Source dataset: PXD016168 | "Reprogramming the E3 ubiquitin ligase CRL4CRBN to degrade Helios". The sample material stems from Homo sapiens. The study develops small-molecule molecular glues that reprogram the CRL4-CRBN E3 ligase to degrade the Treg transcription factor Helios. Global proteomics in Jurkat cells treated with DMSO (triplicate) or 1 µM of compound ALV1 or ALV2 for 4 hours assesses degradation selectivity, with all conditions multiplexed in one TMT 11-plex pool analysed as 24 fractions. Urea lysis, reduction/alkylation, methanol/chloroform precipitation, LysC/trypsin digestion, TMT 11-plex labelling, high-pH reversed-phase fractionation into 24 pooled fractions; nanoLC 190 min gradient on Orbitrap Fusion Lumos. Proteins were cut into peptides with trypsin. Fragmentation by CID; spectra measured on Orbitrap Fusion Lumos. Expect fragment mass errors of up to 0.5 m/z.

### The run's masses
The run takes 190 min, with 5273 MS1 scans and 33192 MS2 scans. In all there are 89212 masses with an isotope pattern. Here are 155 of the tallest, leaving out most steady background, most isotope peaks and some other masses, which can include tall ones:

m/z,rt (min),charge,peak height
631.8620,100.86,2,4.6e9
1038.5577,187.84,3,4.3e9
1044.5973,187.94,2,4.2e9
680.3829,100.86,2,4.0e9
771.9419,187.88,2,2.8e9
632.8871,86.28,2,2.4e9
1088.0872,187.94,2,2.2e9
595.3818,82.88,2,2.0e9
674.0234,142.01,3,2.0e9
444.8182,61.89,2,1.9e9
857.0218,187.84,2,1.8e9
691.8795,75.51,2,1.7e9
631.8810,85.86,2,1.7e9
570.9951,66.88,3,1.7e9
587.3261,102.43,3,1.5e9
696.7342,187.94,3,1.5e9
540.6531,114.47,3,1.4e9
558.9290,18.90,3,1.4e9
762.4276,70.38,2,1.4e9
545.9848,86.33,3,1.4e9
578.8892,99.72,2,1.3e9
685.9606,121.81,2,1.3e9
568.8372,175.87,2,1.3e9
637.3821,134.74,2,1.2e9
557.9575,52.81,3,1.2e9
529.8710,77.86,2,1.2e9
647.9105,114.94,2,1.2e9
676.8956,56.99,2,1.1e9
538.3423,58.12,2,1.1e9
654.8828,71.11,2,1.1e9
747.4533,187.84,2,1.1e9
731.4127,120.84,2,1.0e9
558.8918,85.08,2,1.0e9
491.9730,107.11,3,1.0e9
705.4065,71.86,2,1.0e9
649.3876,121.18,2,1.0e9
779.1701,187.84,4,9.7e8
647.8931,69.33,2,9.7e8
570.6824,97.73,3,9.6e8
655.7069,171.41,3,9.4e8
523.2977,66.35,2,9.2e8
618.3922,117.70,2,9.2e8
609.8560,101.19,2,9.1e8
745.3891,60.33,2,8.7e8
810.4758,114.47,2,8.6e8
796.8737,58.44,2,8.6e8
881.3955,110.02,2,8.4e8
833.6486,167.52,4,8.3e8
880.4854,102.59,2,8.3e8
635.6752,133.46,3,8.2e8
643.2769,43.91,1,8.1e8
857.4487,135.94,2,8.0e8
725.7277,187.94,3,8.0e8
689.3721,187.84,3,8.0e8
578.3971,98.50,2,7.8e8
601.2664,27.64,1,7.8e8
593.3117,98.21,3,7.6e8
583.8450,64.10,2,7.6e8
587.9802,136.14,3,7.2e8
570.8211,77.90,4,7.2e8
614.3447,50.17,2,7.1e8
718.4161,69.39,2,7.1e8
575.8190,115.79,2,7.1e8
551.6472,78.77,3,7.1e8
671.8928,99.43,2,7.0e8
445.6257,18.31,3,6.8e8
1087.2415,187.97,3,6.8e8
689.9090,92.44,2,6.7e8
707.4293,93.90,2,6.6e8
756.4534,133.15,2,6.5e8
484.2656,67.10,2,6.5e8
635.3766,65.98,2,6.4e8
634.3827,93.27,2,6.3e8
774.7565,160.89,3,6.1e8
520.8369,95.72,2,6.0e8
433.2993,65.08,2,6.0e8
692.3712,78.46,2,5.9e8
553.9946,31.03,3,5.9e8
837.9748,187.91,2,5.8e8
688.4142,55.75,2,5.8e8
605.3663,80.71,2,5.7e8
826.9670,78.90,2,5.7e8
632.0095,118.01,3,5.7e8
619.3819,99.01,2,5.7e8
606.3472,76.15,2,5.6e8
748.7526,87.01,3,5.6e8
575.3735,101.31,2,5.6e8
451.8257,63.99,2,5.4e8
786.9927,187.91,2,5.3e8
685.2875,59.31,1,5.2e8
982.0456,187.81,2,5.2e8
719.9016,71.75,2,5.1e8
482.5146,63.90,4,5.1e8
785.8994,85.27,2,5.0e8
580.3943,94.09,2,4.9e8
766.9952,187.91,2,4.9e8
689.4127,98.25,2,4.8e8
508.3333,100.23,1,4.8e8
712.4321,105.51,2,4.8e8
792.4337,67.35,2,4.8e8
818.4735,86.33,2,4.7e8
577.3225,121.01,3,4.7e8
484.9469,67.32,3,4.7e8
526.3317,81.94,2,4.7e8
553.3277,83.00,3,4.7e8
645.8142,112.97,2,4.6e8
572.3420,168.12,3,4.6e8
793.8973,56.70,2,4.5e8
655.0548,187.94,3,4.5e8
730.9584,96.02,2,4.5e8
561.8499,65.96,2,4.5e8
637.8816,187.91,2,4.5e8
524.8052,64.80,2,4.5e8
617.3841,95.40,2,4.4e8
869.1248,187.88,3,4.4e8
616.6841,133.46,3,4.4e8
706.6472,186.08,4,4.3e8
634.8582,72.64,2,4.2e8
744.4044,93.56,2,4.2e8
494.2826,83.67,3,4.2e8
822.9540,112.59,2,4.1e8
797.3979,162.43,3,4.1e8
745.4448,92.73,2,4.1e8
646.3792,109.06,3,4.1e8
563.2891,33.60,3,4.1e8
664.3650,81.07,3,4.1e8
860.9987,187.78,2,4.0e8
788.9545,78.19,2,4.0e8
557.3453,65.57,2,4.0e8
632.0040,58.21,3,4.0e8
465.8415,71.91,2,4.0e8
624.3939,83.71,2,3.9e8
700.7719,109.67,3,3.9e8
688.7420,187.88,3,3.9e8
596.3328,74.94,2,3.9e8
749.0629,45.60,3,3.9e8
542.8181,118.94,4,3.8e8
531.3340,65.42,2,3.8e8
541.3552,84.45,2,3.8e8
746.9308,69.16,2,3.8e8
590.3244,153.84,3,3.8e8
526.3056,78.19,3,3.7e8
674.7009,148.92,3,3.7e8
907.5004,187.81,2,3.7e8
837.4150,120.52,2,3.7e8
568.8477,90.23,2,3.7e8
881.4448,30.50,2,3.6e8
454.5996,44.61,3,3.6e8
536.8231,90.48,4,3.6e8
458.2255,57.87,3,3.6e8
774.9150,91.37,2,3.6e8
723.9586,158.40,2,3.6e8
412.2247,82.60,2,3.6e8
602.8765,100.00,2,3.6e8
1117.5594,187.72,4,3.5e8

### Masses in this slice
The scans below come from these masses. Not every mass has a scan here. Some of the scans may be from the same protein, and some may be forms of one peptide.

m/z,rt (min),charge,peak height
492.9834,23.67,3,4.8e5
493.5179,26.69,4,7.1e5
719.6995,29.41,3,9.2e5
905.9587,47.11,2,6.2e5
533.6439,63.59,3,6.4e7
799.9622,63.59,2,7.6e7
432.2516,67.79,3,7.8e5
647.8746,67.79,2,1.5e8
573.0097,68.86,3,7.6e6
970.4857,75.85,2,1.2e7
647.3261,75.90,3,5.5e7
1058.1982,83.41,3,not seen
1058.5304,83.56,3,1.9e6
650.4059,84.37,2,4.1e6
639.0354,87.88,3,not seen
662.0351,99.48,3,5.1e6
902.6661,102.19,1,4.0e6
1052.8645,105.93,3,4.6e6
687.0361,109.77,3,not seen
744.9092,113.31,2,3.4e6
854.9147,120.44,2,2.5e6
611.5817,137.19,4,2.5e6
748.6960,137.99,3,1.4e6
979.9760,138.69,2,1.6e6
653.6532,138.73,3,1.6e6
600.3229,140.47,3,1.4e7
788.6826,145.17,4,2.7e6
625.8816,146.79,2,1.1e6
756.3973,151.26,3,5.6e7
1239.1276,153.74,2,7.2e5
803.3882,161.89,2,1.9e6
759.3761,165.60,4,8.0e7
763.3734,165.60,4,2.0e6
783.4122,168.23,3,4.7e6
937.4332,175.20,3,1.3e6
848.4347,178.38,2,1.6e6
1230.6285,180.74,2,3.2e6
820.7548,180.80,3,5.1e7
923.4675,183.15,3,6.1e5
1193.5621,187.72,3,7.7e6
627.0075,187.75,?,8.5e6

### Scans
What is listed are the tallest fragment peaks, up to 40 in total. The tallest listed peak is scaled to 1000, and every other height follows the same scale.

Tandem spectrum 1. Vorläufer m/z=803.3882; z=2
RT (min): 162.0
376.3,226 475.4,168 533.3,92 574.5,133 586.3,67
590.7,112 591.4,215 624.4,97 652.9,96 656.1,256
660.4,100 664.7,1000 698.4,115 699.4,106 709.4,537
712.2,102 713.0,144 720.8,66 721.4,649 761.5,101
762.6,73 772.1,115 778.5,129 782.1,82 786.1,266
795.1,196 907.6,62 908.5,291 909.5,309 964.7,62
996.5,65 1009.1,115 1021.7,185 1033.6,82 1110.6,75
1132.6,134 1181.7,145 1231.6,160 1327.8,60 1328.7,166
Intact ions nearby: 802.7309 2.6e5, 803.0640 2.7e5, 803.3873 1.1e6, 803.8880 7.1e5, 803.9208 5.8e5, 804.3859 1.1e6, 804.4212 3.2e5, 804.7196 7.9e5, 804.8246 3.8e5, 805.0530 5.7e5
First choice: (+229.16)-EEATTFSNAM(+15.99)LF, probability 75% / other, probability 25%
From: Ena/VASP-like protein (EVL, Q9UI08), if the peptide is right
Peak annotations: 698.4 -> y6, 660.4 -> b4, 761.5 -> b5, 908.5 -> b6, 1327.8 -> b10

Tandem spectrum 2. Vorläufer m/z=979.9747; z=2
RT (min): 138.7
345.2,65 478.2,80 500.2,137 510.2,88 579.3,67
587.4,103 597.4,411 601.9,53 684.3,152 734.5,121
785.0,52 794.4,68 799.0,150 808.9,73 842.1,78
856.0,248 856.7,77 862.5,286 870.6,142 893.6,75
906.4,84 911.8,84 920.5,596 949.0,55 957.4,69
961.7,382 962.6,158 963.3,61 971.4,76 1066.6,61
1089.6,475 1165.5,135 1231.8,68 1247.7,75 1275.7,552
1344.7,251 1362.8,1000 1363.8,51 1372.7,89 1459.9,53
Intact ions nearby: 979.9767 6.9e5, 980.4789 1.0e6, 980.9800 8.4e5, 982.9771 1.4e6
First choice: (+229.16)-DEIFQVQWSPHNET, probability 99%
From: Histone-binding protein RBBP4 (RBBP4, Q09028)
Peak annotations: 500.2 -> y4, 597.4 -> y5, 684.3 -> y6, 870.6 -> y7, 1372.7 -> y11, 587.4 -> b3, 734.5 -> b4, 862.5 -> b5, 961.7 -> b6, 1089.6 -> b7, 1275.7 -> b8, 1362.8 -> b9, 1459.9 -> b10, 856.0 -> b12²⁺, 920.5 -> b13²⁺, 579.3 -> y5-H2O, 1344.7 -> b9-H2O, 1247.7 -> a8, 799.0 -> b11²⁺ or y13-H2O²⁺, 962.6 -> b6+i, 1363.8 -> b9+i

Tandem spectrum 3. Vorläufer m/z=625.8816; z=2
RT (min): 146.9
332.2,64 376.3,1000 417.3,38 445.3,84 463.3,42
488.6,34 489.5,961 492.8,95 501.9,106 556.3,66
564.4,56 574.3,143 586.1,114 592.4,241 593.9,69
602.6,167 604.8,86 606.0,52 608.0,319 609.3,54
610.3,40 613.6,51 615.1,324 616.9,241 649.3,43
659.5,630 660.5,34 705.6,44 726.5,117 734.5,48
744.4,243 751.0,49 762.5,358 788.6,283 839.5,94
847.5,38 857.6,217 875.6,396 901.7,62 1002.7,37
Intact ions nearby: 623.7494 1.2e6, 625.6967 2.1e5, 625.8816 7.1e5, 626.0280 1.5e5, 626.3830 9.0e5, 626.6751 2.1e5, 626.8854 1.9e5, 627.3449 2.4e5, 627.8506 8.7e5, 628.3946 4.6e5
First choice: FTTLEGLLK(+229.16), probability 99%
From: Zinc finger protein ZPR1 (ZPR1, O75312)
Peak annotations: 376.3 -> y1, 489.5 -> y2, 602.6 -> y3, 659.5 -> y4, 788.6 -> y5, 901.7 -> y6, 1002.7 -> y7, 501.9 -> y7²⁺, 463.3 -> b4, 592.4 -> b5, 649.3 -> b6, 762.5 -> b7, 875.6 -> b8, 332.2 -> b3-H2O, 445.3 -> b4-H2O, 574.3 -> b5-H2O, 744.4 -> b7-H2O, 857.6 -> b8-H2O, 564.4 -> a5, 734.5 -> a7, 616.9 -> precursor-H2O²⁺, 660.5 -> y4+i

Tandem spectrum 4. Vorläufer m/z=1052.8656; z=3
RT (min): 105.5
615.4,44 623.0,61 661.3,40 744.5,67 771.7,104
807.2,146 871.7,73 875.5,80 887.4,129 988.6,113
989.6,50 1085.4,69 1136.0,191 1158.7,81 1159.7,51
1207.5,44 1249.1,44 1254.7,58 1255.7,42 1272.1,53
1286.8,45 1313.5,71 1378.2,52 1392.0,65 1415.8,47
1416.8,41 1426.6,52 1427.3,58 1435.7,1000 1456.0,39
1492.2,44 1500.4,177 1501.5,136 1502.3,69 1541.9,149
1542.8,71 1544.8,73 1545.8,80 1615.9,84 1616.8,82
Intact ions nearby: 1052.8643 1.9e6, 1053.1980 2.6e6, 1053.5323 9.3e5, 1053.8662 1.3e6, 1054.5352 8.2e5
First choice: (+229.16)-QQEEMLGLQEEAPAEK(+229.16)PEEEDLR, probability 99%
From: Zinc finger protein ZPR1 (ZPR1, O75312)
Peak annotations: 661.3 -> y5, 887.4 -> y7, 623.0 -> y8²⁺, 1541.9 -> y11, 771.7 -> y11²⁺, 807.2 -> y12²⁺, 871.7 -> y13²⁺, 1085.4 -> y17²⁺, 615.4 -> b3, 744.5 -> b4, 875.5 -> b5, 988.6 -> b6, 1158.7 -> b8, 1286.8 -> b9, 1415.8 -> b10, 1544.8 -> b11, 1615.9 -> b12, 1136.0 -> b16²⁺, 1313.5 -> b19²⁺, 1435.7 -> b21²⁺, 989.6 -> b6+i, 1159.7 -> b8+i, 1416.8 -> b10+i, 1542.8 -> y11+i, 1545.8 -> b11+i, 1616.8 -> b12+i

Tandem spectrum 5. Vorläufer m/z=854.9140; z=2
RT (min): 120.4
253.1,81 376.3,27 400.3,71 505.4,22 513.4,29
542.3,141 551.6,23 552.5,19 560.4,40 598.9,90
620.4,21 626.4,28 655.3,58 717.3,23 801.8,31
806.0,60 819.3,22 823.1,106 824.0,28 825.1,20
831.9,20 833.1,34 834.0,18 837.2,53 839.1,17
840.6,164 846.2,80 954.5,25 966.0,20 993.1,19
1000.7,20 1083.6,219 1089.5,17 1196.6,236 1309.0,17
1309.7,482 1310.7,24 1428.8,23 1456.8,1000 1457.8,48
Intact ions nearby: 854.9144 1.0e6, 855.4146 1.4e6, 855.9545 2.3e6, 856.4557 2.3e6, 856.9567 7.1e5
First choice: (+229.16)-TC(+57.02)EGYNEIIFPH, probability 99%
From: Sorting nexin-27 (SNX27, Q96L92)
Peak annotations: 253.1 -> y2, 400.3 -> y3, 513.4 -> y4, 626.4 -> y5, 620.4 -> b3, 840.6 -> b5, 954.5 -> b6, 1083.6 -> b7, 1196.6 -> b8, 1309.7 -> b9, 1456.8 -> b10, 1428.8 -> a10, 846.2 -> precursor-H2O²⁺, 1310.7 -> b9+i, 1457.8 -> b10+i

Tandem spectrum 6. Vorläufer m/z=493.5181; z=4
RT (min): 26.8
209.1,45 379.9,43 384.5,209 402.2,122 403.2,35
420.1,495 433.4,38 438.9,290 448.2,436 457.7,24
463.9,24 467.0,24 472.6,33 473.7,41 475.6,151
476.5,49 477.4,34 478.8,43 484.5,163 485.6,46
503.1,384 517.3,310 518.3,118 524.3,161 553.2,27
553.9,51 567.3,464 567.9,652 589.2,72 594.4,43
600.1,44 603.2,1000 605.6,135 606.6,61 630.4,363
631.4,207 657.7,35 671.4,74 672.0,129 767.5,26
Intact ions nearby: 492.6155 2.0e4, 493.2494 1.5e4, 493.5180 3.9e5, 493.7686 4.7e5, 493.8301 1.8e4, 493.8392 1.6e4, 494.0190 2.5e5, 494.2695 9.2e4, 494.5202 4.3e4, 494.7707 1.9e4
First choice: (+229.16)-K(+229.16)GNMDEAHIDQVR, probability 99%
From: Lysine-rich nucleolar protein 1 (KNOP1, Q1ED39)
Peak annotations: 402.2 -> y3, 517.3 -> y4, 630.4 -> y5, 767.5 -> y6, 384.5 -> y6²⁺, 420.1 -> y7²⁺, 484.5 -> y8²⁺, 379.9 -> b3²⁺, 503.1 -> b5²⁺, 567.3 -> b6²⁺, 603.2 -> b7²⁺, 671.4 -> b8²⁺, 448.2 -> b8³⁺, 524.3 -> b10³⁺, 475.6 -> y8-H2O²⁺ or y8-NH3²⁺, 403.2 -> y3+i, 518.3 -> y4+i

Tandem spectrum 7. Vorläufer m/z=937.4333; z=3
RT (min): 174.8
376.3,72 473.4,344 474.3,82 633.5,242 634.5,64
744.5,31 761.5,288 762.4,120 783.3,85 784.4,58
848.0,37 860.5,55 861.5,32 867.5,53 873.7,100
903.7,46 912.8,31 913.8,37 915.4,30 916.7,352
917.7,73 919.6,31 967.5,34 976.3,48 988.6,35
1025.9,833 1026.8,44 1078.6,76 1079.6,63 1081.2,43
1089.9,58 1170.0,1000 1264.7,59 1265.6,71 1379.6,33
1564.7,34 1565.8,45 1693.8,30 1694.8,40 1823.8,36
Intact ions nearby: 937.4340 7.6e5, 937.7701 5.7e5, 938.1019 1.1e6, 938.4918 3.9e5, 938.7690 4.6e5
First choice: (+229.16)-DM(+15.99)EYFFGENWEEQVQC(+57.02)PK(+229.16), probability 99%
From: Heme oxygenase 2 (HMOX2, P30519)
Peak annotations: 376.3 -> y1, 473.4 -> y2, 633.5 -> y3, 761.5 -> y4, 860.5 -> y5, 988.6 -> y6, 1078.6 -> b6, 1264.7 -> b8, 1564.7 -> b10, 783.3 -> b10²⁺, 1693.8 -> b11, 1025.9 -> b14²⁺, 744.5 -> y4-NH3, 474.3 -> y2+i, 634.5 -> y3+i, 762.4 -> y4+i, 861.5 -> y5+i, 1079.6 -> b6+i

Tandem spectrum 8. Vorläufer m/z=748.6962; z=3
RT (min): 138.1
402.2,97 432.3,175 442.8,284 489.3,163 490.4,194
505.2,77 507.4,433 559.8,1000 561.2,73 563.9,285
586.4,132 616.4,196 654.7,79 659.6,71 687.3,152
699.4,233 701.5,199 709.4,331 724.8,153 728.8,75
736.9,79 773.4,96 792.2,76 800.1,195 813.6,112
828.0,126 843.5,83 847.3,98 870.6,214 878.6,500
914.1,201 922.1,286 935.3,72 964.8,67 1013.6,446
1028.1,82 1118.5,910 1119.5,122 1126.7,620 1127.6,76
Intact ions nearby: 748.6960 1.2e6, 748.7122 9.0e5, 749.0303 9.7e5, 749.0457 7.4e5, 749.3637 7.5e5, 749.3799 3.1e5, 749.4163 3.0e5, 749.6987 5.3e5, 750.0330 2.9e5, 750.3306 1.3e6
First choice: (+229.16)-AEGVINAEIPNC(+57.02)WEC(+57.02)PR, probability 90%
From: F-box/LRR-repeat protein 19 (FBXL19, Q6PCT2)
Peak annotations: 432.3 -> y3, 561.2 -> y4, 1118.5 -> y8, 559.8 -> y8²⁺, 616.4 -> y9²⁺, 773.4 -> y12²⁺, 586.4 -> b4, 699.4 -> b5, 813.6 -> b6, 442.8 -> b7²⁺, 1013.6 -> b8, 507.4 -> b8²⁺, 1126.7 -> b9, 563.9 -> b9²⁺, 870.6 -> y14-H2O²⁺, 1119.5 -> y8+i, 1127.6 -> b9+i

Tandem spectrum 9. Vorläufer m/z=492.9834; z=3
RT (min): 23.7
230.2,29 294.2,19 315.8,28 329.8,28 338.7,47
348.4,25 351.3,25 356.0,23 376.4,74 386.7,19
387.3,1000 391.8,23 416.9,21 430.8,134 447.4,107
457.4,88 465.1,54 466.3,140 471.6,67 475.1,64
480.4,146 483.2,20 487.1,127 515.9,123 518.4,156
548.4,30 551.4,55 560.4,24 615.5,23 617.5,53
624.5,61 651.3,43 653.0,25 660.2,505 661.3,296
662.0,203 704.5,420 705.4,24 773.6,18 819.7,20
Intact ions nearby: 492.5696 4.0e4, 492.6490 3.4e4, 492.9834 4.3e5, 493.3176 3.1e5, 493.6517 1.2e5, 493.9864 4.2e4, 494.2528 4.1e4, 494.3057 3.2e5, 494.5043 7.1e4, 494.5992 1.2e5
First choice: (+229.16)-K(+229.16)ADSVAAK(+229.16), probability 99%
From: Interferon-stimulated 20 kDa exonuclease-like 2 (ISG20L2, Q9H9L3)
Peak annotations: 376.4 -> y1, 447.4 -> y2, 518.4 -> y3, 617.5 -> y4, 704.5 -> y5, 819.7 -> y6, 329.8 -> b2²⁺, 773.6 -> b3, 387.3 -> b3²⁺, 430.8 -> b4²⁺, 480.4 -> b5²⁺, 515.9 -> b6²⁺, 551.4 -> b7²⁺, 487.1 -> precursor-H2O³⁺, 705.4 -> y5+i

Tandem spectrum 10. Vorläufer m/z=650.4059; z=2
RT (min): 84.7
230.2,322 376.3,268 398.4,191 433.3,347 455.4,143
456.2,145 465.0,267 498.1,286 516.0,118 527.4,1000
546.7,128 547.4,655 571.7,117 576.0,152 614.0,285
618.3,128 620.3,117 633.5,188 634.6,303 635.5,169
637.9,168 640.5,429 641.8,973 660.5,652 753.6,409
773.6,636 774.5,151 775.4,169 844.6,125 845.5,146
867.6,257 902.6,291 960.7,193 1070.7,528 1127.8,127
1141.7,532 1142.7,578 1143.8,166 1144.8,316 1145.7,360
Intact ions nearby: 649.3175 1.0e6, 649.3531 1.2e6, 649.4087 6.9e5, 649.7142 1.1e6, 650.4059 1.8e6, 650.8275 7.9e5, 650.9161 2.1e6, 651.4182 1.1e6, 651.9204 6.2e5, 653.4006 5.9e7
First choice: (+229.16)-PAEILNGK(+229.16), probability 99%
From: C-1-tetrahydrofolate synthase, cytoplasmic (MTHFD1, P11586)
Peak annotations: 376.3 -> y1, 433.3 -> y2, 547.4 -> y3, 660.5 -> y4, 773.6 -> y5, 902.6 -> y6, 398.4 -> b2, 527.4 -> b3, 640.5 -> b4, 753.6 -> b5, 867.6 -> b6, 641.8 -> precursor-H2O²⁺, 774.5 -> y5+i

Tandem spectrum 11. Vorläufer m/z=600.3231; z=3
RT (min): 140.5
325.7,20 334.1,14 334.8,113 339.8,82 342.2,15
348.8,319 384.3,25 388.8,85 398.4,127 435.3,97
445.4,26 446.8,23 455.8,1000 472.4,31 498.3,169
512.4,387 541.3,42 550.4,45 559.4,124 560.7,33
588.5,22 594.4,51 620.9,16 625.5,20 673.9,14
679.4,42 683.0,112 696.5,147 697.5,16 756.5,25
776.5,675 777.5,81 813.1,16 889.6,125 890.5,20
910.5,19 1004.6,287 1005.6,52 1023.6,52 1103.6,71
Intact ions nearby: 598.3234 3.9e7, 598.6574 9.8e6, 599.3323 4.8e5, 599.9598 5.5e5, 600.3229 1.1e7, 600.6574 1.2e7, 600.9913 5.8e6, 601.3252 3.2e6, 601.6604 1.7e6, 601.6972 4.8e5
First choice: (+229.16)-ELSHVDLPEDFLR, probability 99%
From: Protein PRR14L (PRR14L, Q5THK1)
Peak annotations: 435.3 -> y3, 550.4 -> y4, 679.4 -> y5, 776.5 -> y6, 388.8 -> y6²⁺, 889.6 -> y7, 445.4 -> y7²⁺, 1004.6 -> y8, 1103.6 -> y9, 472.4 -> b2, 559.4 -> b3, 696.5 -> b4, 348.8 -> b4²⁺, 398.4 -> b5²⁺, 910.5 -> b6, 455.8 -> b6²⁺, 1023.6 -> b7, 512.4 -> b7²⁺, 625.5 -> b9²⁺, 683.0 -> b10²⁺, 756.5 -> b11²⁺, 541.3 -> b3-H2O, 446.8 -> b6-H2O²⁺, 594.4 -> precursor-H2O³⁺, 697.5 -> b4+i, 890.5 -> y7+i

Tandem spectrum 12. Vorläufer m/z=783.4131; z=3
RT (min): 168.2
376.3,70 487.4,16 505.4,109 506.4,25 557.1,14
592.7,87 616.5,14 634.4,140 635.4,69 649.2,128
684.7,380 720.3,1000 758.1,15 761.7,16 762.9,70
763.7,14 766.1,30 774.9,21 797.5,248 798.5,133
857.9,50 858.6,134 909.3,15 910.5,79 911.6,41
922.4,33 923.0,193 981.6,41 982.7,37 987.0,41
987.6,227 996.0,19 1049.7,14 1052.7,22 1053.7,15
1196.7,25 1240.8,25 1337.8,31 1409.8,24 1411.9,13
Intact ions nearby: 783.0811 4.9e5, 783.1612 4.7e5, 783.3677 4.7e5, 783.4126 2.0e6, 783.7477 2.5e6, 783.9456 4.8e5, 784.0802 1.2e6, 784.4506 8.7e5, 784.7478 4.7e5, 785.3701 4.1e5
First choice: (+229.16)-LC(+57.02)HEDVEALAAIYEEK(+229.16), probability 99%
From: Death-associated protein kinase 3 (DAPK3, O43293)
Peak annotations: 376.3 -> y1, 505.4 -> y2, 634.4 -> y3, 797.5 -> y4, 910.5 -> y5, 981.6 -> y6, 1052.7 -> y7, 592.7 -> b8²⁺, 649.2 -> b9²⁺, 684.7 -> b10²⁺, 720.3 -> b11²⁺, 857.9 -> b13²⁺, 922.4 -> b14²⁺, 987.0 -> b15²⁺, 506.4 -> y2+i, 635.4 -> y3+i, 798.5 -> y4+i, 911.6 -> y5+i, 1053.7 -> y7+i

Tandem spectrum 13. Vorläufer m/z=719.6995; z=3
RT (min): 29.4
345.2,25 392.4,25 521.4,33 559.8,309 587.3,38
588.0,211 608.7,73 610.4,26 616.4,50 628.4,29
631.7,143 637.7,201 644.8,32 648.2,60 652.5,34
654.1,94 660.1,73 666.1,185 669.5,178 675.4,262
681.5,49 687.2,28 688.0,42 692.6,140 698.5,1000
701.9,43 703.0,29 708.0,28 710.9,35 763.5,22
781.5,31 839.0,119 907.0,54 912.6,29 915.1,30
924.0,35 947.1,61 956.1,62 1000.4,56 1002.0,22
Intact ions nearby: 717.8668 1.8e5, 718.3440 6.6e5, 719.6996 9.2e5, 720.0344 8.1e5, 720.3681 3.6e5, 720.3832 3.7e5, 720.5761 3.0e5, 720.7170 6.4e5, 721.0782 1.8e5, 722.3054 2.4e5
First choice: (+229.16)-DK(+229.16)K(+229.16)DEEEDM(+15.99)SLD, probability 90%
From: Proteasomal ubiquitin receptor ADRM1 (ADRM1, Q16186)
Peak annotations: 907.0 -> y11²⁺, 345.2 -> b1, 588.0 -> b4²⁺, 652.5 -> b5²⁺, 781.5 -> b7²⁺, 839.0 -> b8²⁺, 559.8 -> b8³⁺, 912.6 -> b9²⁺, 956.1 -> b10²⁺, 637.7 -> b10³⁺, 675.4 -> b11³⁺

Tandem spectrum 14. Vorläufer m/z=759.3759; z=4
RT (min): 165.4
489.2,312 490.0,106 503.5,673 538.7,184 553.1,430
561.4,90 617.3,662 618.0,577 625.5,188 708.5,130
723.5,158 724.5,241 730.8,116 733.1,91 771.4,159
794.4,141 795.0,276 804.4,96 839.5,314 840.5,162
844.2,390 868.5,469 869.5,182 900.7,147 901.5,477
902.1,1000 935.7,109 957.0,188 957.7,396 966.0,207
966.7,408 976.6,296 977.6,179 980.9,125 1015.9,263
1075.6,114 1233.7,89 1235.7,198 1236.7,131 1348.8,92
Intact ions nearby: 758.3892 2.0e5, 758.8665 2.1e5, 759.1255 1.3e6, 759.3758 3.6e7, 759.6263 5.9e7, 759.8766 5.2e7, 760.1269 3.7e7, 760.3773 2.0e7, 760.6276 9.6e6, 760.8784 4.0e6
First choice: (+229.16)-ISMFC(+57.02)HVEPEQVIC(+57.02)VHDVSSIYR, probability 99%
From: CTP synthase 1 (CTPS1, P17812)
Peak annotations: 625.5 -> y5, 724.5 -> y6, 839.5 -> y7, 976.6 -> y8, 1075.6 -> y9, 538.7 -> y9²⁺, 1235.7 -> y10, 1348.8 -> y11, 901.5 -> y15²⁺, 966.0 -> y16²⁺, 1015.9 -> y17²⁺, 723.5 -> y18³⁺, 561.4 -> b3, 708.5 -> b4, 868.5 -> b5, 503.5 -> b6²⁺, 553.1 -> b7²⁺, 1233.7 -> b8, 617.3 -> b8²⁺, 730.8 -> b10²⁺, 794.4 -> b11²⁺, 844.2 -> b12²⁺, 900.7 -> b13²⁺, 980.9 -> b14²⁺, 733.1 -> b16³⁺, 771.4 -> b17³⁺, 804.4 -> b18³⁺, 869.5 -> b5+i, 977.6 -> y8+i, 1236.7 -> y10+i

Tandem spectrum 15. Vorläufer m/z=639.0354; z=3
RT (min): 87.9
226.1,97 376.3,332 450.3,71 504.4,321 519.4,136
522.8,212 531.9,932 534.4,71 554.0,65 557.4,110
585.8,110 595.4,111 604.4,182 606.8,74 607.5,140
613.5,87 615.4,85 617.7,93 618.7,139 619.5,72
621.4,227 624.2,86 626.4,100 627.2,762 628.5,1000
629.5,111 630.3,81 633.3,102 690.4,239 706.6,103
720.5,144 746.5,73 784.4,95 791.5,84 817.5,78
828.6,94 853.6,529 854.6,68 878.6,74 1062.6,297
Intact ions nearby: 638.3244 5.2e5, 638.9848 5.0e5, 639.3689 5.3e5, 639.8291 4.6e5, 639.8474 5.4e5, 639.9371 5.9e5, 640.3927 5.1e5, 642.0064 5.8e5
First choice: (+229.16)-VSLVPQPSSTGEQK(+229.16), probability 99%
From: CTP synthase 1 (CTPS1, P17812)
Peak annotations: 376.3 -> y1, 504.4 -> y2, 690.4 -> y4, 791.5 -> y5, 878.6 -> y6, 1062.6 -> y8, 531.9 -> y8²⁺, 628.5 -> b4, 853.6 -> b6, 519.4 -> b8²⁺, 613.5 -> b10²⁺, 706.6 -> b12²⁺, 615.4 -> y3-H2O, 522.8 -> y8-H2O²⁺, 554.0 -> b9-H2O²⁺, 604.4 -> b10-H2O²⁺, 629.5 -> b4+i, 854.6 -> b6+i

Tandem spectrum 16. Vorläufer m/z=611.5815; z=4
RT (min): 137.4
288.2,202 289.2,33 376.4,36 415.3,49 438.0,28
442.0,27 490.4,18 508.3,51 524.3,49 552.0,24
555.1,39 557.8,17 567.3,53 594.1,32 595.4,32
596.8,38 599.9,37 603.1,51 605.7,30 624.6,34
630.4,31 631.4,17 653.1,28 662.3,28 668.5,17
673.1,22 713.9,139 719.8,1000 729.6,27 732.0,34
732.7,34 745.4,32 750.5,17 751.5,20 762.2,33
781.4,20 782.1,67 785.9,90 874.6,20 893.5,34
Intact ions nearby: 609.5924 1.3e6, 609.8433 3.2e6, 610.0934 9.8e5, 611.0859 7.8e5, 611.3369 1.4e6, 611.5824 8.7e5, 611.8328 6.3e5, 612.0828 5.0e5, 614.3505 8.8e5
First choice: (+229.16)-ANPFNTPHLQLVHDGLGDLR, probability 99%
From: Solute carrier family 25 member 3 (SLC25A3, Q00325)
Peak annotations: 288.2 -> y2, 630.4 -> y6, 745.4 -> y7, 785.9 -> y14²⁺, 415.3 -> b2, 874.6 -> b6, 732.0 -> b11²⁺, 719.8 -> b18³⁺, 713.9 -> b18-NH3³⁺ or b18-H2O³⁺

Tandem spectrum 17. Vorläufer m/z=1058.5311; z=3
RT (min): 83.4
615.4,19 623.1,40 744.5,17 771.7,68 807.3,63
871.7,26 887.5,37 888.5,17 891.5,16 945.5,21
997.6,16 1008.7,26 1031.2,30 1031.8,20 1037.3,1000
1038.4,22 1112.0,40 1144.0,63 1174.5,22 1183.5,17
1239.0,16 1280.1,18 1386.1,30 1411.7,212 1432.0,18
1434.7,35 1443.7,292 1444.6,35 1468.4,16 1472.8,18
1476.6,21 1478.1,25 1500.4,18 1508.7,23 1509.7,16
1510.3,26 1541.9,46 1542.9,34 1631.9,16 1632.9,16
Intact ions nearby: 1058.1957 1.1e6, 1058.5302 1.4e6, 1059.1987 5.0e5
First choice: (+229.16)-QQEEM(+15.99)LGLQEEAPAEK(+229.16)PEEEDLR picked at isotope +1, probability 90% / (+229.16)-QQEEM(+15.99)LGLQ(+0.98)EEAPAEK(+229.16)PEEEDLR, probability 5%
The 1 Da shift has two readings: isotope or deamidation.
From: Zinc finger protein ZPR1 (ZPR1, O75312)
Peak annotations (first sequence): 887.5 -> y7, 623.1 -> y8²⁺, 1541.9 -> y11, 871.7 -> y13²⁺, 1174.5 -> b8, 1631.9 -> b12, 888.5 -> y7+i, 1542.9 -> y11+i, 1632.9 -> b12+i

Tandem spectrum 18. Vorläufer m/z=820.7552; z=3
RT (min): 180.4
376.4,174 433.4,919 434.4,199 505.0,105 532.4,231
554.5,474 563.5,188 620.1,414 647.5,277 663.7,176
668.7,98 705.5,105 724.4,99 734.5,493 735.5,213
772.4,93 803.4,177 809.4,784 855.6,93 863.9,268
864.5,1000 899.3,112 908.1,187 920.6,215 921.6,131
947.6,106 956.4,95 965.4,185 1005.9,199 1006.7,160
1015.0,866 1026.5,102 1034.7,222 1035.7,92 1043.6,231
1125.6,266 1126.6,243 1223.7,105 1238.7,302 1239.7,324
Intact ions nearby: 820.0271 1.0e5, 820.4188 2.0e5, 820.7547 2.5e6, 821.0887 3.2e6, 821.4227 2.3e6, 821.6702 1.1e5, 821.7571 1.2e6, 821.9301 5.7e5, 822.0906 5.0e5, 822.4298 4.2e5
First choice: (+229.16)-SFMESGGTVLSTNWSDVGK(+229.16), probability 99%
From: Protein SGT1 homolog (SUGT1, Q9Y2Z0)
Peak annotations: 376.4 -> y1, 433.4 -> y2, 532.4 -> y3, 647.5 -> y4, 734.5 -> y5, 920.6 -> y6, 1034.7 -> y7, 668.7 -> y10²⁺, 724.4 -> b4, 1026.5 -> b8, 1125.6 -> b9, 563.5 -> b9²⁺, 1238.7 -> b10, 620.1 -> b10²⁺, 663.7 -> b11²⁺, 863.9 -> b14²⁺, 965.4 -> b16²⁺, 554.5 -> b9-H2O²⁺, 434.4 -> y2+i, 735.5 -> y5+i, 921.6 -> y6+i, 1035.7 -> y7+i

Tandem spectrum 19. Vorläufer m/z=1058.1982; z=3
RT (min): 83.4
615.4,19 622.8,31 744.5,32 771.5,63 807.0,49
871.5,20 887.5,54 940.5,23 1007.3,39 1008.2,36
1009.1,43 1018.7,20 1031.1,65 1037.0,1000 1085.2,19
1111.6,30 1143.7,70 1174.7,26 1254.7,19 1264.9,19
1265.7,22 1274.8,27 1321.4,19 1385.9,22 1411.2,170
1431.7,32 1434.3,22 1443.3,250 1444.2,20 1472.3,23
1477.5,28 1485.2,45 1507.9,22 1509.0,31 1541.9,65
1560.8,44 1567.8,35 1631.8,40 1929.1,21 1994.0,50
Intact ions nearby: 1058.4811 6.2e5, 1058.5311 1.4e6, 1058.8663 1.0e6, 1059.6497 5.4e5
Against scan 4, this peptide measures about 16.00 Da heavier. Recurring here: that scan's b3, b4, y7, y8²⁺, y11, y11²⁺ and y12²⁺. Moved by the same mass, divided by the ion's charge: that scan's b8 to 1174.7, b10 to 1431.7, b11 to 1560.8, b12 to 1631.8, b16²⁺ to 1143.7.
First choice: (+229.16)-QQEEM(+15.99)LGLQEEAPAEK(+229.16)PEEEDLR, probability 99%
From: Zinc finger protein ZPR1 (ZPR1, O75312)
Peak annotations: 887.5 -> y7, 622.8 -> y8²⁺, 1541.9 -> y11, 771.5 -> y11²⁺, 807.0 -> y12²⁺, 615.4 -> b3, 744.5 -> b4, 1174.7 -> b8, 1431.7 -> b10, 1560.8 -> b11, 1631.8 -> b12, 1929.1 -> b15, 1143.7 -> b16²⁺, 1385.9 -> b20²⁺, 1443.3 -> b21²⁺, 1434.3 -> b21-H2O²⁺

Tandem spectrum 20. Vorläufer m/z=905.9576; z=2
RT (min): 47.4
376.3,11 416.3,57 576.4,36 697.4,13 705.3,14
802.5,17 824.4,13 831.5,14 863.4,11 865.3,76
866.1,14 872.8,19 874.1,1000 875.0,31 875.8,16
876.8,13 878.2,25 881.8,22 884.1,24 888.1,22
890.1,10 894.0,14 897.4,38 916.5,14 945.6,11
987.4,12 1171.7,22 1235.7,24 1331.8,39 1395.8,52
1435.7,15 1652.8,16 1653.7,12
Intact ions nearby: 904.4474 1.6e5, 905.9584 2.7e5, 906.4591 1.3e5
First choice: (+229.16)-ADC(+57.02)PENATM(+15.99)SLK(+229.16), probability 90%
From: Interferon-stimulated 20 kDa exonuclease-like 2 (ISG20L2, Q9H9L3)
Peak annotations: 1395.8 -> y10, 416.3 -> b2, 916.5 -> b6, 1435.7 -> b11

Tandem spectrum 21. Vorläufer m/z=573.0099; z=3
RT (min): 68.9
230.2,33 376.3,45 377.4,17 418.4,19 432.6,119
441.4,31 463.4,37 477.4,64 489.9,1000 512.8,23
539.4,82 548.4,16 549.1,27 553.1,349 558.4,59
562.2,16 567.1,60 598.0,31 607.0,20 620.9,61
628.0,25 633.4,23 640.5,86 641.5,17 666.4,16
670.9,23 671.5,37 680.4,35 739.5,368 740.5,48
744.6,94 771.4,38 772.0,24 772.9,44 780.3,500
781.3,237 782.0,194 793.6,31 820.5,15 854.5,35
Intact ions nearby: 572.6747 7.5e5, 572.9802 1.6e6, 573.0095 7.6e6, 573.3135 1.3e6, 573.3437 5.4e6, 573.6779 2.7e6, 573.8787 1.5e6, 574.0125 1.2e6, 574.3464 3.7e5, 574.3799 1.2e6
First choice: (+229.16)-FK(+229.16)EDVYTK(+229.16), probability 99%
From: Phosphatidylinositol-3-phosphate phosphatase MTMR1 (MTMR1, Q13613)
Peak annotations: 376.3 -> y1, 477.4 -> y2, 640.5 -> y3, 739.5 -> y4, 854.5 -> y5, 670.9 -> y7²⁺, 432.6 -> b3²⁺, 489.9 -> b4²⁺, 539.4 -> b5²⁺, 620.9 -> b6²⁺, 641.5 -> y3+i, 740.5 -> y4+i

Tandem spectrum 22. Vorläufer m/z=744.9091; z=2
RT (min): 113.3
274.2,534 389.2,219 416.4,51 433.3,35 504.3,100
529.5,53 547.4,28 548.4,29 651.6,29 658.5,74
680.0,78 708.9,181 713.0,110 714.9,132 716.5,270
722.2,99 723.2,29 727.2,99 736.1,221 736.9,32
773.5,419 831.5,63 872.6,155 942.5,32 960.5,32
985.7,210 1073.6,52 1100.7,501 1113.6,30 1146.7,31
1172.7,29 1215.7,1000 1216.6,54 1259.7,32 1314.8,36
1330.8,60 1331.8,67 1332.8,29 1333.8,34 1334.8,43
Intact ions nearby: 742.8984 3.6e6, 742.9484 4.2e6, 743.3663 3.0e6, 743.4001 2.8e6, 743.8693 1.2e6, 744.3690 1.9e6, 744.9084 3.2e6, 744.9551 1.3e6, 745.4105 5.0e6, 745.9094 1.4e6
First choice: (+229.16)-SVIEDVIN(+0.98)DVR, probability 99%
From: Transcription initiation factor IIA subunit 1 (GTF2A1, P52655)
Peak annotations: 274.2 -> y2, 389.2 -> y3, 504.3 -> y4, 716.5 -> y6, 831.5 -> y7, 960.5 -> y8, 1073.6 -> y9, 1172.7 -> y10, 416.4 -> b2, 529.5 -> b3, 658.5 -> b4, 773.5 -> b5, 872.6 -> b6, 985.7 -> b7, 1100.7 -> b8, 1215.7 -> b9, 1314.8 -> b10, 942.5 -> y8-H2O, 736.1 -> precursor-H2O²⁺, 1216.6 -> b9+i

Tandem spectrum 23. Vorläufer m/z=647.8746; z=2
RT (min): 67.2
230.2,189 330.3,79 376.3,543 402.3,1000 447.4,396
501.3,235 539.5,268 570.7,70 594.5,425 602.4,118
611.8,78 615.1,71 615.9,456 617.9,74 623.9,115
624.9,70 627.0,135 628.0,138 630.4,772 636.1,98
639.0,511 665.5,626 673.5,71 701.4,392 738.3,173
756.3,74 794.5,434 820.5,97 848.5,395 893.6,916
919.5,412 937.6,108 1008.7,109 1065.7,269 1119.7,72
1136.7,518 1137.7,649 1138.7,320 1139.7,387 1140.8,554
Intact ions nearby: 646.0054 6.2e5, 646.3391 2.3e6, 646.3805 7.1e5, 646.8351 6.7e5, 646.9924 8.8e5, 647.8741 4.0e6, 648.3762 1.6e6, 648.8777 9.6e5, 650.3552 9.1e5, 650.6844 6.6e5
First choice: (+229.16)-GDVEAFAK(+229.16), probability 99%
From: Proteasomal ubiquitin receptor ADRM1 (ADRM1, Q16186)
Peak annotations: 376.3 -> y1, 447.4 -> y2, 594.5 -> y3, 665.5 -> y4, 794.5 -> y5, 893.6 -> y6, 1008.7 -> y7, 402.3 -> b2, 501.3 -> b3, 630.4 -> b4, 701.4 -> b5, 848.5 -> b6, 919.5 -> b7, 602.4 -> a4, 673.5 -> a5, 820.5 -> a6, 639.0 -> precursor-H2O²⁺

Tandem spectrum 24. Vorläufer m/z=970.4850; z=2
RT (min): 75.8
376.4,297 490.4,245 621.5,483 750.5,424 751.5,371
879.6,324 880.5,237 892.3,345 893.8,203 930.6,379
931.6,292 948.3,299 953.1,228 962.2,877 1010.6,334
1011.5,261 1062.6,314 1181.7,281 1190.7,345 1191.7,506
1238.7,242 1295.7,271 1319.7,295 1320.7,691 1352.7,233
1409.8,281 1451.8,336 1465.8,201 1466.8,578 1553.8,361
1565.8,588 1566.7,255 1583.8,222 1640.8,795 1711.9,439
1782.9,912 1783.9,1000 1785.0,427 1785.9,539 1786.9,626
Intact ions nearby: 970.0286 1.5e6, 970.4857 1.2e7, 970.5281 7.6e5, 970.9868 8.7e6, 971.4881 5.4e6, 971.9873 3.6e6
First choice: (+229.16)-ASSGGGGGGLMEEMNK(+229.16), probability 90%
From: Ena/VASP-like protein (EVL, Q9UI08)
Peak annotations: 376.4 -> y1, 490.4 -> y2, 621.5 -> y3, 750.5 -> y4, 879.6 -> y5, 1010.6 -> y6, 1465.8 -> y13, 930.6 -> b10, 1190.7 -> b12, 1319.7 -> b13, 1011.5 -> y6+i

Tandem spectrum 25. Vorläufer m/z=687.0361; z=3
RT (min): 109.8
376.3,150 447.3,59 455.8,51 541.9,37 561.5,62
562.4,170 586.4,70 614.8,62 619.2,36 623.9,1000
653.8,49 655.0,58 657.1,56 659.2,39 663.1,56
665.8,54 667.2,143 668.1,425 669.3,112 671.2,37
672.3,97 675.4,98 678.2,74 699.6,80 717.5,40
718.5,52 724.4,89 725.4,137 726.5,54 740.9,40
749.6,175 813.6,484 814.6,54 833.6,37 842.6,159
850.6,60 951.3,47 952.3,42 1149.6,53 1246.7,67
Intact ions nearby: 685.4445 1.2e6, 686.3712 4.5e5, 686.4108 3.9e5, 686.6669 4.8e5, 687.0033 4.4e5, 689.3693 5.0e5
First choice: K(+229.16)VEINPPDDMEWK(+229.16), probability 90%
From: Protein SGT1 homolog (SUGT1, Q9Y2Z0)
Peak annotations: 376.3 -> y1, 562.4 -> y2, 1149.6 -> y7, 1246.7 -> y8, 623.9 -> y8²⁺, 586.4 -> b3, 699.6 -> b4, 813.6 -> b5, 455.8 -> b6²⁺, 749.6 -> b11²⁺, 833.6 -> b12-H2O²⁺, 672.3 -> y9-NH3²⁺ or y9-H2O²⁺, 842.6 -> b12²⁺ or y12-H2O²⁺, 814.6 -> b5+i

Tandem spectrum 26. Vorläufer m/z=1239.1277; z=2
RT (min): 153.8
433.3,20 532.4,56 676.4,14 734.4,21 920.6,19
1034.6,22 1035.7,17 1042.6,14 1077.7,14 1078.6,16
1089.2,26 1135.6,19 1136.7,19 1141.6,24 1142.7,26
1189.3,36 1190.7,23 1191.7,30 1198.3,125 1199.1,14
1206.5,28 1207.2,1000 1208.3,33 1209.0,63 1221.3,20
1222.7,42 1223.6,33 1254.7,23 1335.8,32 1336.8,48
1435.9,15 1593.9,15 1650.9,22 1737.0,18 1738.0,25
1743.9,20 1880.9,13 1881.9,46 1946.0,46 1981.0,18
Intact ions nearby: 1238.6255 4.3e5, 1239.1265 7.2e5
Compared with scan 18, the neutral mass is about 17.00 Da heavier. Recurring here: scan 18's y2, y3, y5 and y6.
First choice: (+229.16)-SFM(+15.99)ESGGTVLSTN(+0.98)WSDVGK(+229.16), probability 75% / (+229.16)-SFM(+15.99)ESGGTVLSTNWSDVGK(+229.16) picked at isotope +1, probability 15%
The 1 Da shift has two readings: isotope or deamidation.
From: Protein SGT1 homolog (SUGT1, Q9Y2Z0)
Peak annotations (first sequence): 433.3 -> y2, 532.4 -> y3, 734.4 -> y5, 920.6 -> y6, 1136.7 -> y8, 1336.8 -> y10, 1593.9 -> y13, 1650.9 -> y14, 1738.0 -> y15, 1042.6 -> b8, 1141.6 -> b9, 1254.7 -> b10, 1743.9 -> b14, 1946.0 -> b16

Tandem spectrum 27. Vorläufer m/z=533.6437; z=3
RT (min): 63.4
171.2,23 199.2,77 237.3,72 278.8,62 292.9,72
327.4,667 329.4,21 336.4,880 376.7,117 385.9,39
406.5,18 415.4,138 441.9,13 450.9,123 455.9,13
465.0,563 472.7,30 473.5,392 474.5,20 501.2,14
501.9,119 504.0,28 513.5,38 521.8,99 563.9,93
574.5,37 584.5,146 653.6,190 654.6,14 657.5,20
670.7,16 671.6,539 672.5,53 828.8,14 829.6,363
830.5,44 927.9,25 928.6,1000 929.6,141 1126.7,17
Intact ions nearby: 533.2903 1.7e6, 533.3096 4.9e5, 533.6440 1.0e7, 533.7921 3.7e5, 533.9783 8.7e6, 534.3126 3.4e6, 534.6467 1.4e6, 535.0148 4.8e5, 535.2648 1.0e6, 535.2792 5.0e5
First choice: (+229.16)-LEGQGDVPTPK(+229.16), probability 99%
From: Protein SGT1 homolog (SUGT1, Q9Y2Z0)
Peak annotations: 473.5 -> y2, 237.3 -> y2²⁺, 574.5 -> y3, 671.6 -> y4, 336.4 -> y4²⁺, 385.9 -> y5²⁺, 657.5 -> b4, 329.4 -> b4²⁺, 829.6 -> b6, 415.4 -> b6²⁺, 928.6 -> b7, 465.0 -> b7²⁺, 513.5 -> b8²⁺, 1126.7 -> b9, 563.9 -> b9²⁺, 653.6 -> y4-H2O, 474.5 -> y2+i, 654.6 -> y4-H2O+i, 672.5 -> y4+i, 830.5 -> b6+i, 929.6 -> b7+i

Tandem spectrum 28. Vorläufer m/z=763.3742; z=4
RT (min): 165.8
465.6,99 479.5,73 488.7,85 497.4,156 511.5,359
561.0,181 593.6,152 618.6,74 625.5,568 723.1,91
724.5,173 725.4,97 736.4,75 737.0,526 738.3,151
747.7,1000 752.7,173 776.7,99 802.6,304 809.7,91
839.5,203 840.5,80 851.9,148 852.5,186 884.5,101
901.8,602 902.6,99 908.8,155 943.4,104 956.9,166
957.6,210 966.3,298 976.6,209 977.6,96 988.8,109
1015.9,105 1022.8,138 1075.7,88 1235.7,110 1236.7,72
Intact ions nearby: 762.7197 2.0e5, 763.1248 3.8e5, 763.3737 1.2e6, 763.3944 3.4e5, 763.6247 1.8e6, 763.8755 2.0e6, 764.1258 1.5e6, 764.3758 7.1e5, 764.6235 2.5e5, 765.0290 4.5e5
Against scan 14, the neutral mass is about 15.99 Da heavier. Recurring here: scan 14's y7, y8, y9, y10, y15²⁺, y16²⁺ and y17²⁺. Moved by the same mass, divided by the ion's charge: that scan's b5 to 884.5, b6²⁺ to 511.5, b7²⁺ to 561.0, b11²⁺ to 802.6, b12²⁺ to 851.9.
First choice: (+229.16)-ISM(+15.99)FC(+57.02)HVEPEQVIC(+57.02)VHDVSSIYR, probability 99%
From: CTP synthase 1 (CTPS1, P17812)
Peak annotations: 839.5 -> y7, 976.6 -> y8, 1075.7 -> y9, 1235.7 -> y10, 618.6 -> y10²⁺, 901.8 -> y15²⁺, 966.3 -> y16²⁺, 1015.9 -> y17²⁺, 884.5 -> b5, 511.5 -> b6²⁺, 561.0 -> b7²⁺, 802.6 -> b11²⁺, 851.9 -> b12²⁺, 908.8 -> b13²⁺, 988.8 -> b14²⁺, 809.7 -> b18³⁺, 625.5 -> y5 or b8²⁺, 724.5 -> y6 or b4, 738.3 -> b16³⁺ or b10²⁺, 776.7 -> y19³⁺ or b17³⁺, 840.5 -> y7+i, 977.6 -> y8+i, 1236.7 -> y10+i

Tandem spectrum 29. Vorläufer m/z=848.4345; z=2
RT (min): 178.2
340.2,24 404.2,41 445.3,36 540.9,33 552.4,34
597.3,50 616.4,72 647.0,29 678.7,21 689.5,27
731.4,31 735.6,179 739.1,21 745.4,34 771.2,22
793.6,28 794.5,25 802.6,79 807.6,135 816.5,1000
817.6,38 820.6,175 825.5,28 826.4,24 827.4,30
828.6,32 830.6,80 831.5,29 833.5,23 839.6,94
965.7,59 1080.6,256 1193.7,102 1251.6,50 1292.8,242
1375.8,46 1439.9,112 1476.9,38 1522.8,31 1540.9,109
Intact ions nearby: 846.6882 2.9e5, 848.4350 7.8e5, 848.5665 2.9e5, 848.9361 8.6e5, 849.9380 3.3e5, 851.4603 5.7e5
First choice: (+229.16)-NTPFLYDLVM(+15.99)TH, probability 99%
From: Histone-binding protein RBBP4 (RBBP4, Q09028) (or a close relative)
Peak annotations: 404.2 -> y3, 616.4 -> y5, 731.4 -> y6, 1251.6 -> y10, 445.3 -> b2, 689.5 -> b4, 802.6 -> b5, 965.7 -> b6, 1080.6 -> b7, 1193.7 -> b8, 1292.8 -> b9, 1439.9 -> b10, 1540.9 -> b11, 1522.8 -> b11-H2O, 839.6 -> precursor-H2O²⁺

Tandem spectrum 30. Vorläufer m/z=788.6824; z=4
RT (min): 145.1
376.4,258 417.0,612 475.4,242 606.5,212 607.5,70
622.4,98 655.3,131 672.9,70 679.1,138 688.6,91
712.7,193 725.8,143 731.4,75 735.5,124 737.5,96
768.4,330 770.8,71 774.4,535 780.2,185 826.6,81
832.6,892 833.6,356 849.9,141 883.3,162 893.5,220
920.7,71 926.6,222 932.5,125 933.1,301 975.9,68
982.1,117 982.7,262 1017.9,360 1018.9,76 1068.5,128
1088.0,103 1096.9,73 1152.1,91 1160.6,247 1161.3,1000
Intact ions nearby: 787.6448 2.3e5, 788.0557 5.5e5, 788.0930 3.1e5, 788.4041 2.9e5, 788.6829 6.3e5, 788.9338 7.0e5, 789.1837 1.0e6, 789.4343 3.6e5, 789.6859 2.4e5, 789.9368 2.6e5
First choice: TAHLDEEVNK(+229.16)GDILVVATGQPEMVK(+229.16), probability 99%
From: C-1-tetrahydrofolate synthase, cytoplasmic (MTHFD1, P11586)
Peak annotations: 376.4 -> y1, 475.4 -> y2, 606.5 -> y3, 735.5 -> y4, 832.6 -> y5, 417.0 -> y5²⁺, 826.6 -> b13²⁺, 883.3 -> b14²⁺, 932.5 -> b15²⁺, 622.4 -> b15³⁺, 982.1 -> b16²⁺, 655.3 -> b16³⁺, 679.1 -> b17³⁺, 1068.5 -> b18²⁺, 1096.9 -> b19²⁺, 1160.6 -> b20²⁺, 774.4 -> b20³⁺, 849.9 -> b22³⁺, 926.6 -> b24³⁺, 712.7 -> b11²⁺ or b18³⁺, 768.4 -> a7 or b20-H2O³⁺, 893.5 -> y15²⁺ or b23³⁺, 1017.9 -> b17²⁺ or y24³⁺, 607.5 -> y3+i, 833.6 -> y5+i

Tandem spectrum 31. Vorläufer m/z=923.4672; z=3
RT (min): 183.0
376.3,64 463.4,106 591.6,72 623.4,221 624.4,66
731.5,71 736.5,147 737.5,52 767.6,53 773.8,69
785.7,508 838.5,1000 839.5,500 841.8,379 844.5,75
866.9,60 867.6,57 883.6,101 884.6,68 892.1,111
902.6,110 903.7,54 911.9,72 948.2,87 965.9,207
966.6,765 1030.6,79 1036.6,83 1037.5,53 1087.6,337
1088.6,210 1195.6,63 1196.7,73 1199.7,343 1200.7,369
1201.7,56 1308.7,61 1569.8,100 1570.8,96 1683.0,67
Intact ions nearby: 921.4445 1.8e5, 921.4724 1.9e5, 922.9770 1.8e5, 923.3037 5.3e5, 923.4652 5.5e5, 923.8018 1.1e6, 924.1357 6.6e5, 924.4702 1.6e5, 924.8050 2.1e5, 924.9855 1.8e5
First choice: (+229.16)-AYC(+57.02)TIPTYPSGQIGFM(+15.99)LC(+57.02)SK(+229.16), probability 99%
From: Spermidine synthase (SRM, P19623)
Peak annotations: 376.3 -> y1, 463.4 -> y2, 623.4 -> y3, 736.5 -> y4, 883.6 -> y5, 1030.6 -> y6, 1087.6 -> y7, 1200.7 -> y8, 1569.8 -> y12, 785.7 -> y12²⁺, 866.9 -> y13²⁺, 965.9 -> y15²⁺, 624.4 -> b3, 838.5 -> b5, 1036.6 -> b7, 1199.7 -> b8, 841.8 -> b13²⁺, 737.5 -> y4+i, 839.5 -> b5+i, 884.6 -> y5+i, 1037.5 -> b7+i, 1088.6 -> y7+i, 1201.7 -> y8+i, 1570.8 -> y12+i

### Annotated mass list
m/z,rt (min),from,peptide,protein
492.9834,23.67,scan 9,(+229.16)-K(+229.16)ADSVAAK(+229.16),ISG20L2
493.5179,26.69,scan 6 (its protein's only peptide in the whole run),(+229.16)-K(+229.16)GNMDEAHIDQVR,KNOP1 (rests on one peptide)
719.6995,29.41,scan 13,(+229.16)-DK(+229.16)K(+229.16)DEEEDM(+15.99)SLD,ADRM1
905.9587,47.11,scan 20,(+229.16)-ADC(+57.02)PENATM(+15.99)SLK(+229.16),ISG20L2
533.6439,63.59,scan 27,(+229.16)-LEGQGDVPTPK(+229.16),SUGT1
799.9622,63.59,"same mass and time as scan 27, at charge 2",(+229.16)-LEGQGDVPTPK(+229.16),SUGT1
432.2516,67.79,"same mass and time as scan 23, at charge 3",(+229.16)-GDVEAFAK(+229.16),ADRM1
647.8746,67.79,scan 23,(+229.16)-GDVEAFAK(+229.16),ADRM1
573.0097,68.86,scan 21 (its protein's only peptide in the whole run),(+229.16)-FK(+229.16)EDVYTK(+229.16),MTMR1 (rests on one peptide)
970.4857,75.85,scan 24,(+229.16)-ASSGGGGGGLMEEMNK(+229.16),EVL
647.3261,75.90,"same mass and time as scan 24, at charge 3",(+229.16)-ASSGGGGGGLMEEMNK(+229.16),EVL
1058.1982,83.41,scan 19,(+229.16)-QQEEM(+15.99)LGLQEEAPAEK(+229.16)PEEEDLR,ZPR1
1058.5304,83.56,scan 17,(+229.16)-QQEEM(+15.99)LGLQEEAPAEK(+229.16)PEEEDLR picked at isotope +1,ZPR1
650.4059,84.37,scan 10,(+229.16)-PAEILNGK(+229.16),MTHFD1
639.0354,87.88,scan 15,(+229.16)-VSLVPQPSSTGEQK(+229.16),CTPS1
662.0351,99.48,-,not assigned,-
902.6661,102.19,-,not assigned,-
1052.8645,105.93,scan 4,(+229.16)-QQEEMLGLQEEAPAEK(+229.16)PEEEDLR,ZPR1
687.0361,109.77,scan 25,K(+229.16)VEINPPDDMEWK(+229.16),SUGT1
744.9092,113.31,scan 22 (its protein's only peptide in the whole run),(+229.16)-SVIEDVIN(+0.98)DVR,GTF2A1 (rests on one peptide)
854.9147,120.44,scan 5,(+229.16)-TC(+57.02)EGYNEIIFPH,SNX27
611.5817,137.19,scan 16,(+229.16)-ANPFNTPHLQLVHDGLGDLR,SLC25A3
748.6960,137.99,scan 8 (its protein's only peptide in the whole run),(+229.16)-AEGVINAEIPNC(+57.02)WEC(+57.02)PR,FBXL19 (rests on one peptide)
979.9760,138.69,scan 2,(+229.16)-DEIFQVQWSPHNET,RBBP4
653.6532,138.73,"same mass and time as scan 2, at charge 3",(+229.16)-DEIFQVQWSPHNET,RBBP4
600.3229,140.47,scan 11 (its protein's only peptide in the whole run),(+229.16)-ELSHVDLPEDFLR,PRR14L (rests on one peptide)
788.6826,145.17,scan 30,TAHLDEEVNK(+229.16)GDILVVATGQPEMVK(+229.16),MTHFD1
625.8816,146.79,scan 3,FTTLEGLLK(+229.16),ZPR1
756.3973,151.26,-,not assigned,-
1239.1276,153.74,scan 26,(+229.16)-SFM(+15.99)ESGGTVLSTN(+0.98)WSDVGK(+229.16) (uncertain),SUGT1
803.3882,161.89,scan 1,(+229.16)-EEATTFSNAM(+15.99)LF (uncertain),"EVL, if the peptide is right"
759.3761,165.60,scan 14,(+229.16)-ISMFC(+57.02)HVEPEQVIC(+57.02)VHDVSSIYR,CTPS1
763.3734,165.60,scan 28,(+229.16)-ISM(+15.99)FC(+57.02)HVEPEQVIC(+57.02)VHDVSSIYR,CTPS1
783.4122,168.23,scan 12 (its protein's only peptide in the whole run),(+229.16)-LC(+57.02)HEDVEALAAIYEEK(+229.16),DAPK3 (rests on one peptide)
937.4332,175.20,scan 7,(+229.16)-DM(+15.99)EYFFGENWEEQVQC(+57.02)PK(+229.16),HMOX2
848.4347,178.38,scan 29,(+229.16)-NTPFLYDLVM(+15.99)TH,RBBP4 (or a close relative)
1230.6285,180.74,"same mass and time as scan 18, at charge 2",(+229.16)-SFMESGGTVLSTNWSDVGK(+229.16),SUGT1
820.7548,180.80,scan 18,(+229.16)-SFMESGGTVLSTNWSDVGK(+229.16),SUGT1
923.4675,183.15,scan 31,(+229.16)-AYC(+57.02)TIPTYPSGQIGFM(+15.99)LC(+57.02)SK(+229.16),SRM
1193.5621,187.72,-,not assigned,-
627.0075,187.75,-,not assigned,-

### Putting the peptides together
- Scans 2 and 29: 2 peptides of Histone-binding protein RBBP4 (RBBP4, Q09028). These scans cover residues 27-38 and 318-331 of its 425 residues. 1 of the peptides could also come from a close relative.
- Scans 3, 4, 17 and 19: 2 peptides of Zinc finger protein ZPR1 (ZPR1, O75312). These scans cover residues 227-249 and 351-359 of its 459 residues.
- Scans 9 and 20: 2 peptides of Interferon-stimulated 20 kDa exonuclease-like 2 (ISG20L2, Q9H9L3). These scans cover residues 108-115 and 293-304 of its 353 residues.
- Scans 10 and 30: 2 peptides of C-1-tetrahydrofolate synthase, cytoplasmic (MTHFD1, P11586). These scans cover residues 3-10 and 199-223 of its 935 residues.
- Scans 13 and 23: 2 peptides of Proteasomal ubiquitin receptor ADRM1 (ADRM1, Q16186). These scans cover residues 372-379 and 396-407 of its 407 residues.
- Scans 14, 15 and 28: 2 peptides of CTP synthase 1 (CTPS1, P17812). These scans cover residues 180-193 and 230-252 of its 591 residues.
- Scans 18, 25, 26 and 27: 3 peptides of Protein SGT1 homolog (SUGT1, Q9Y2Z0). These scans cover residues 257-267, 331-349 and 351-363 of its 365 residues.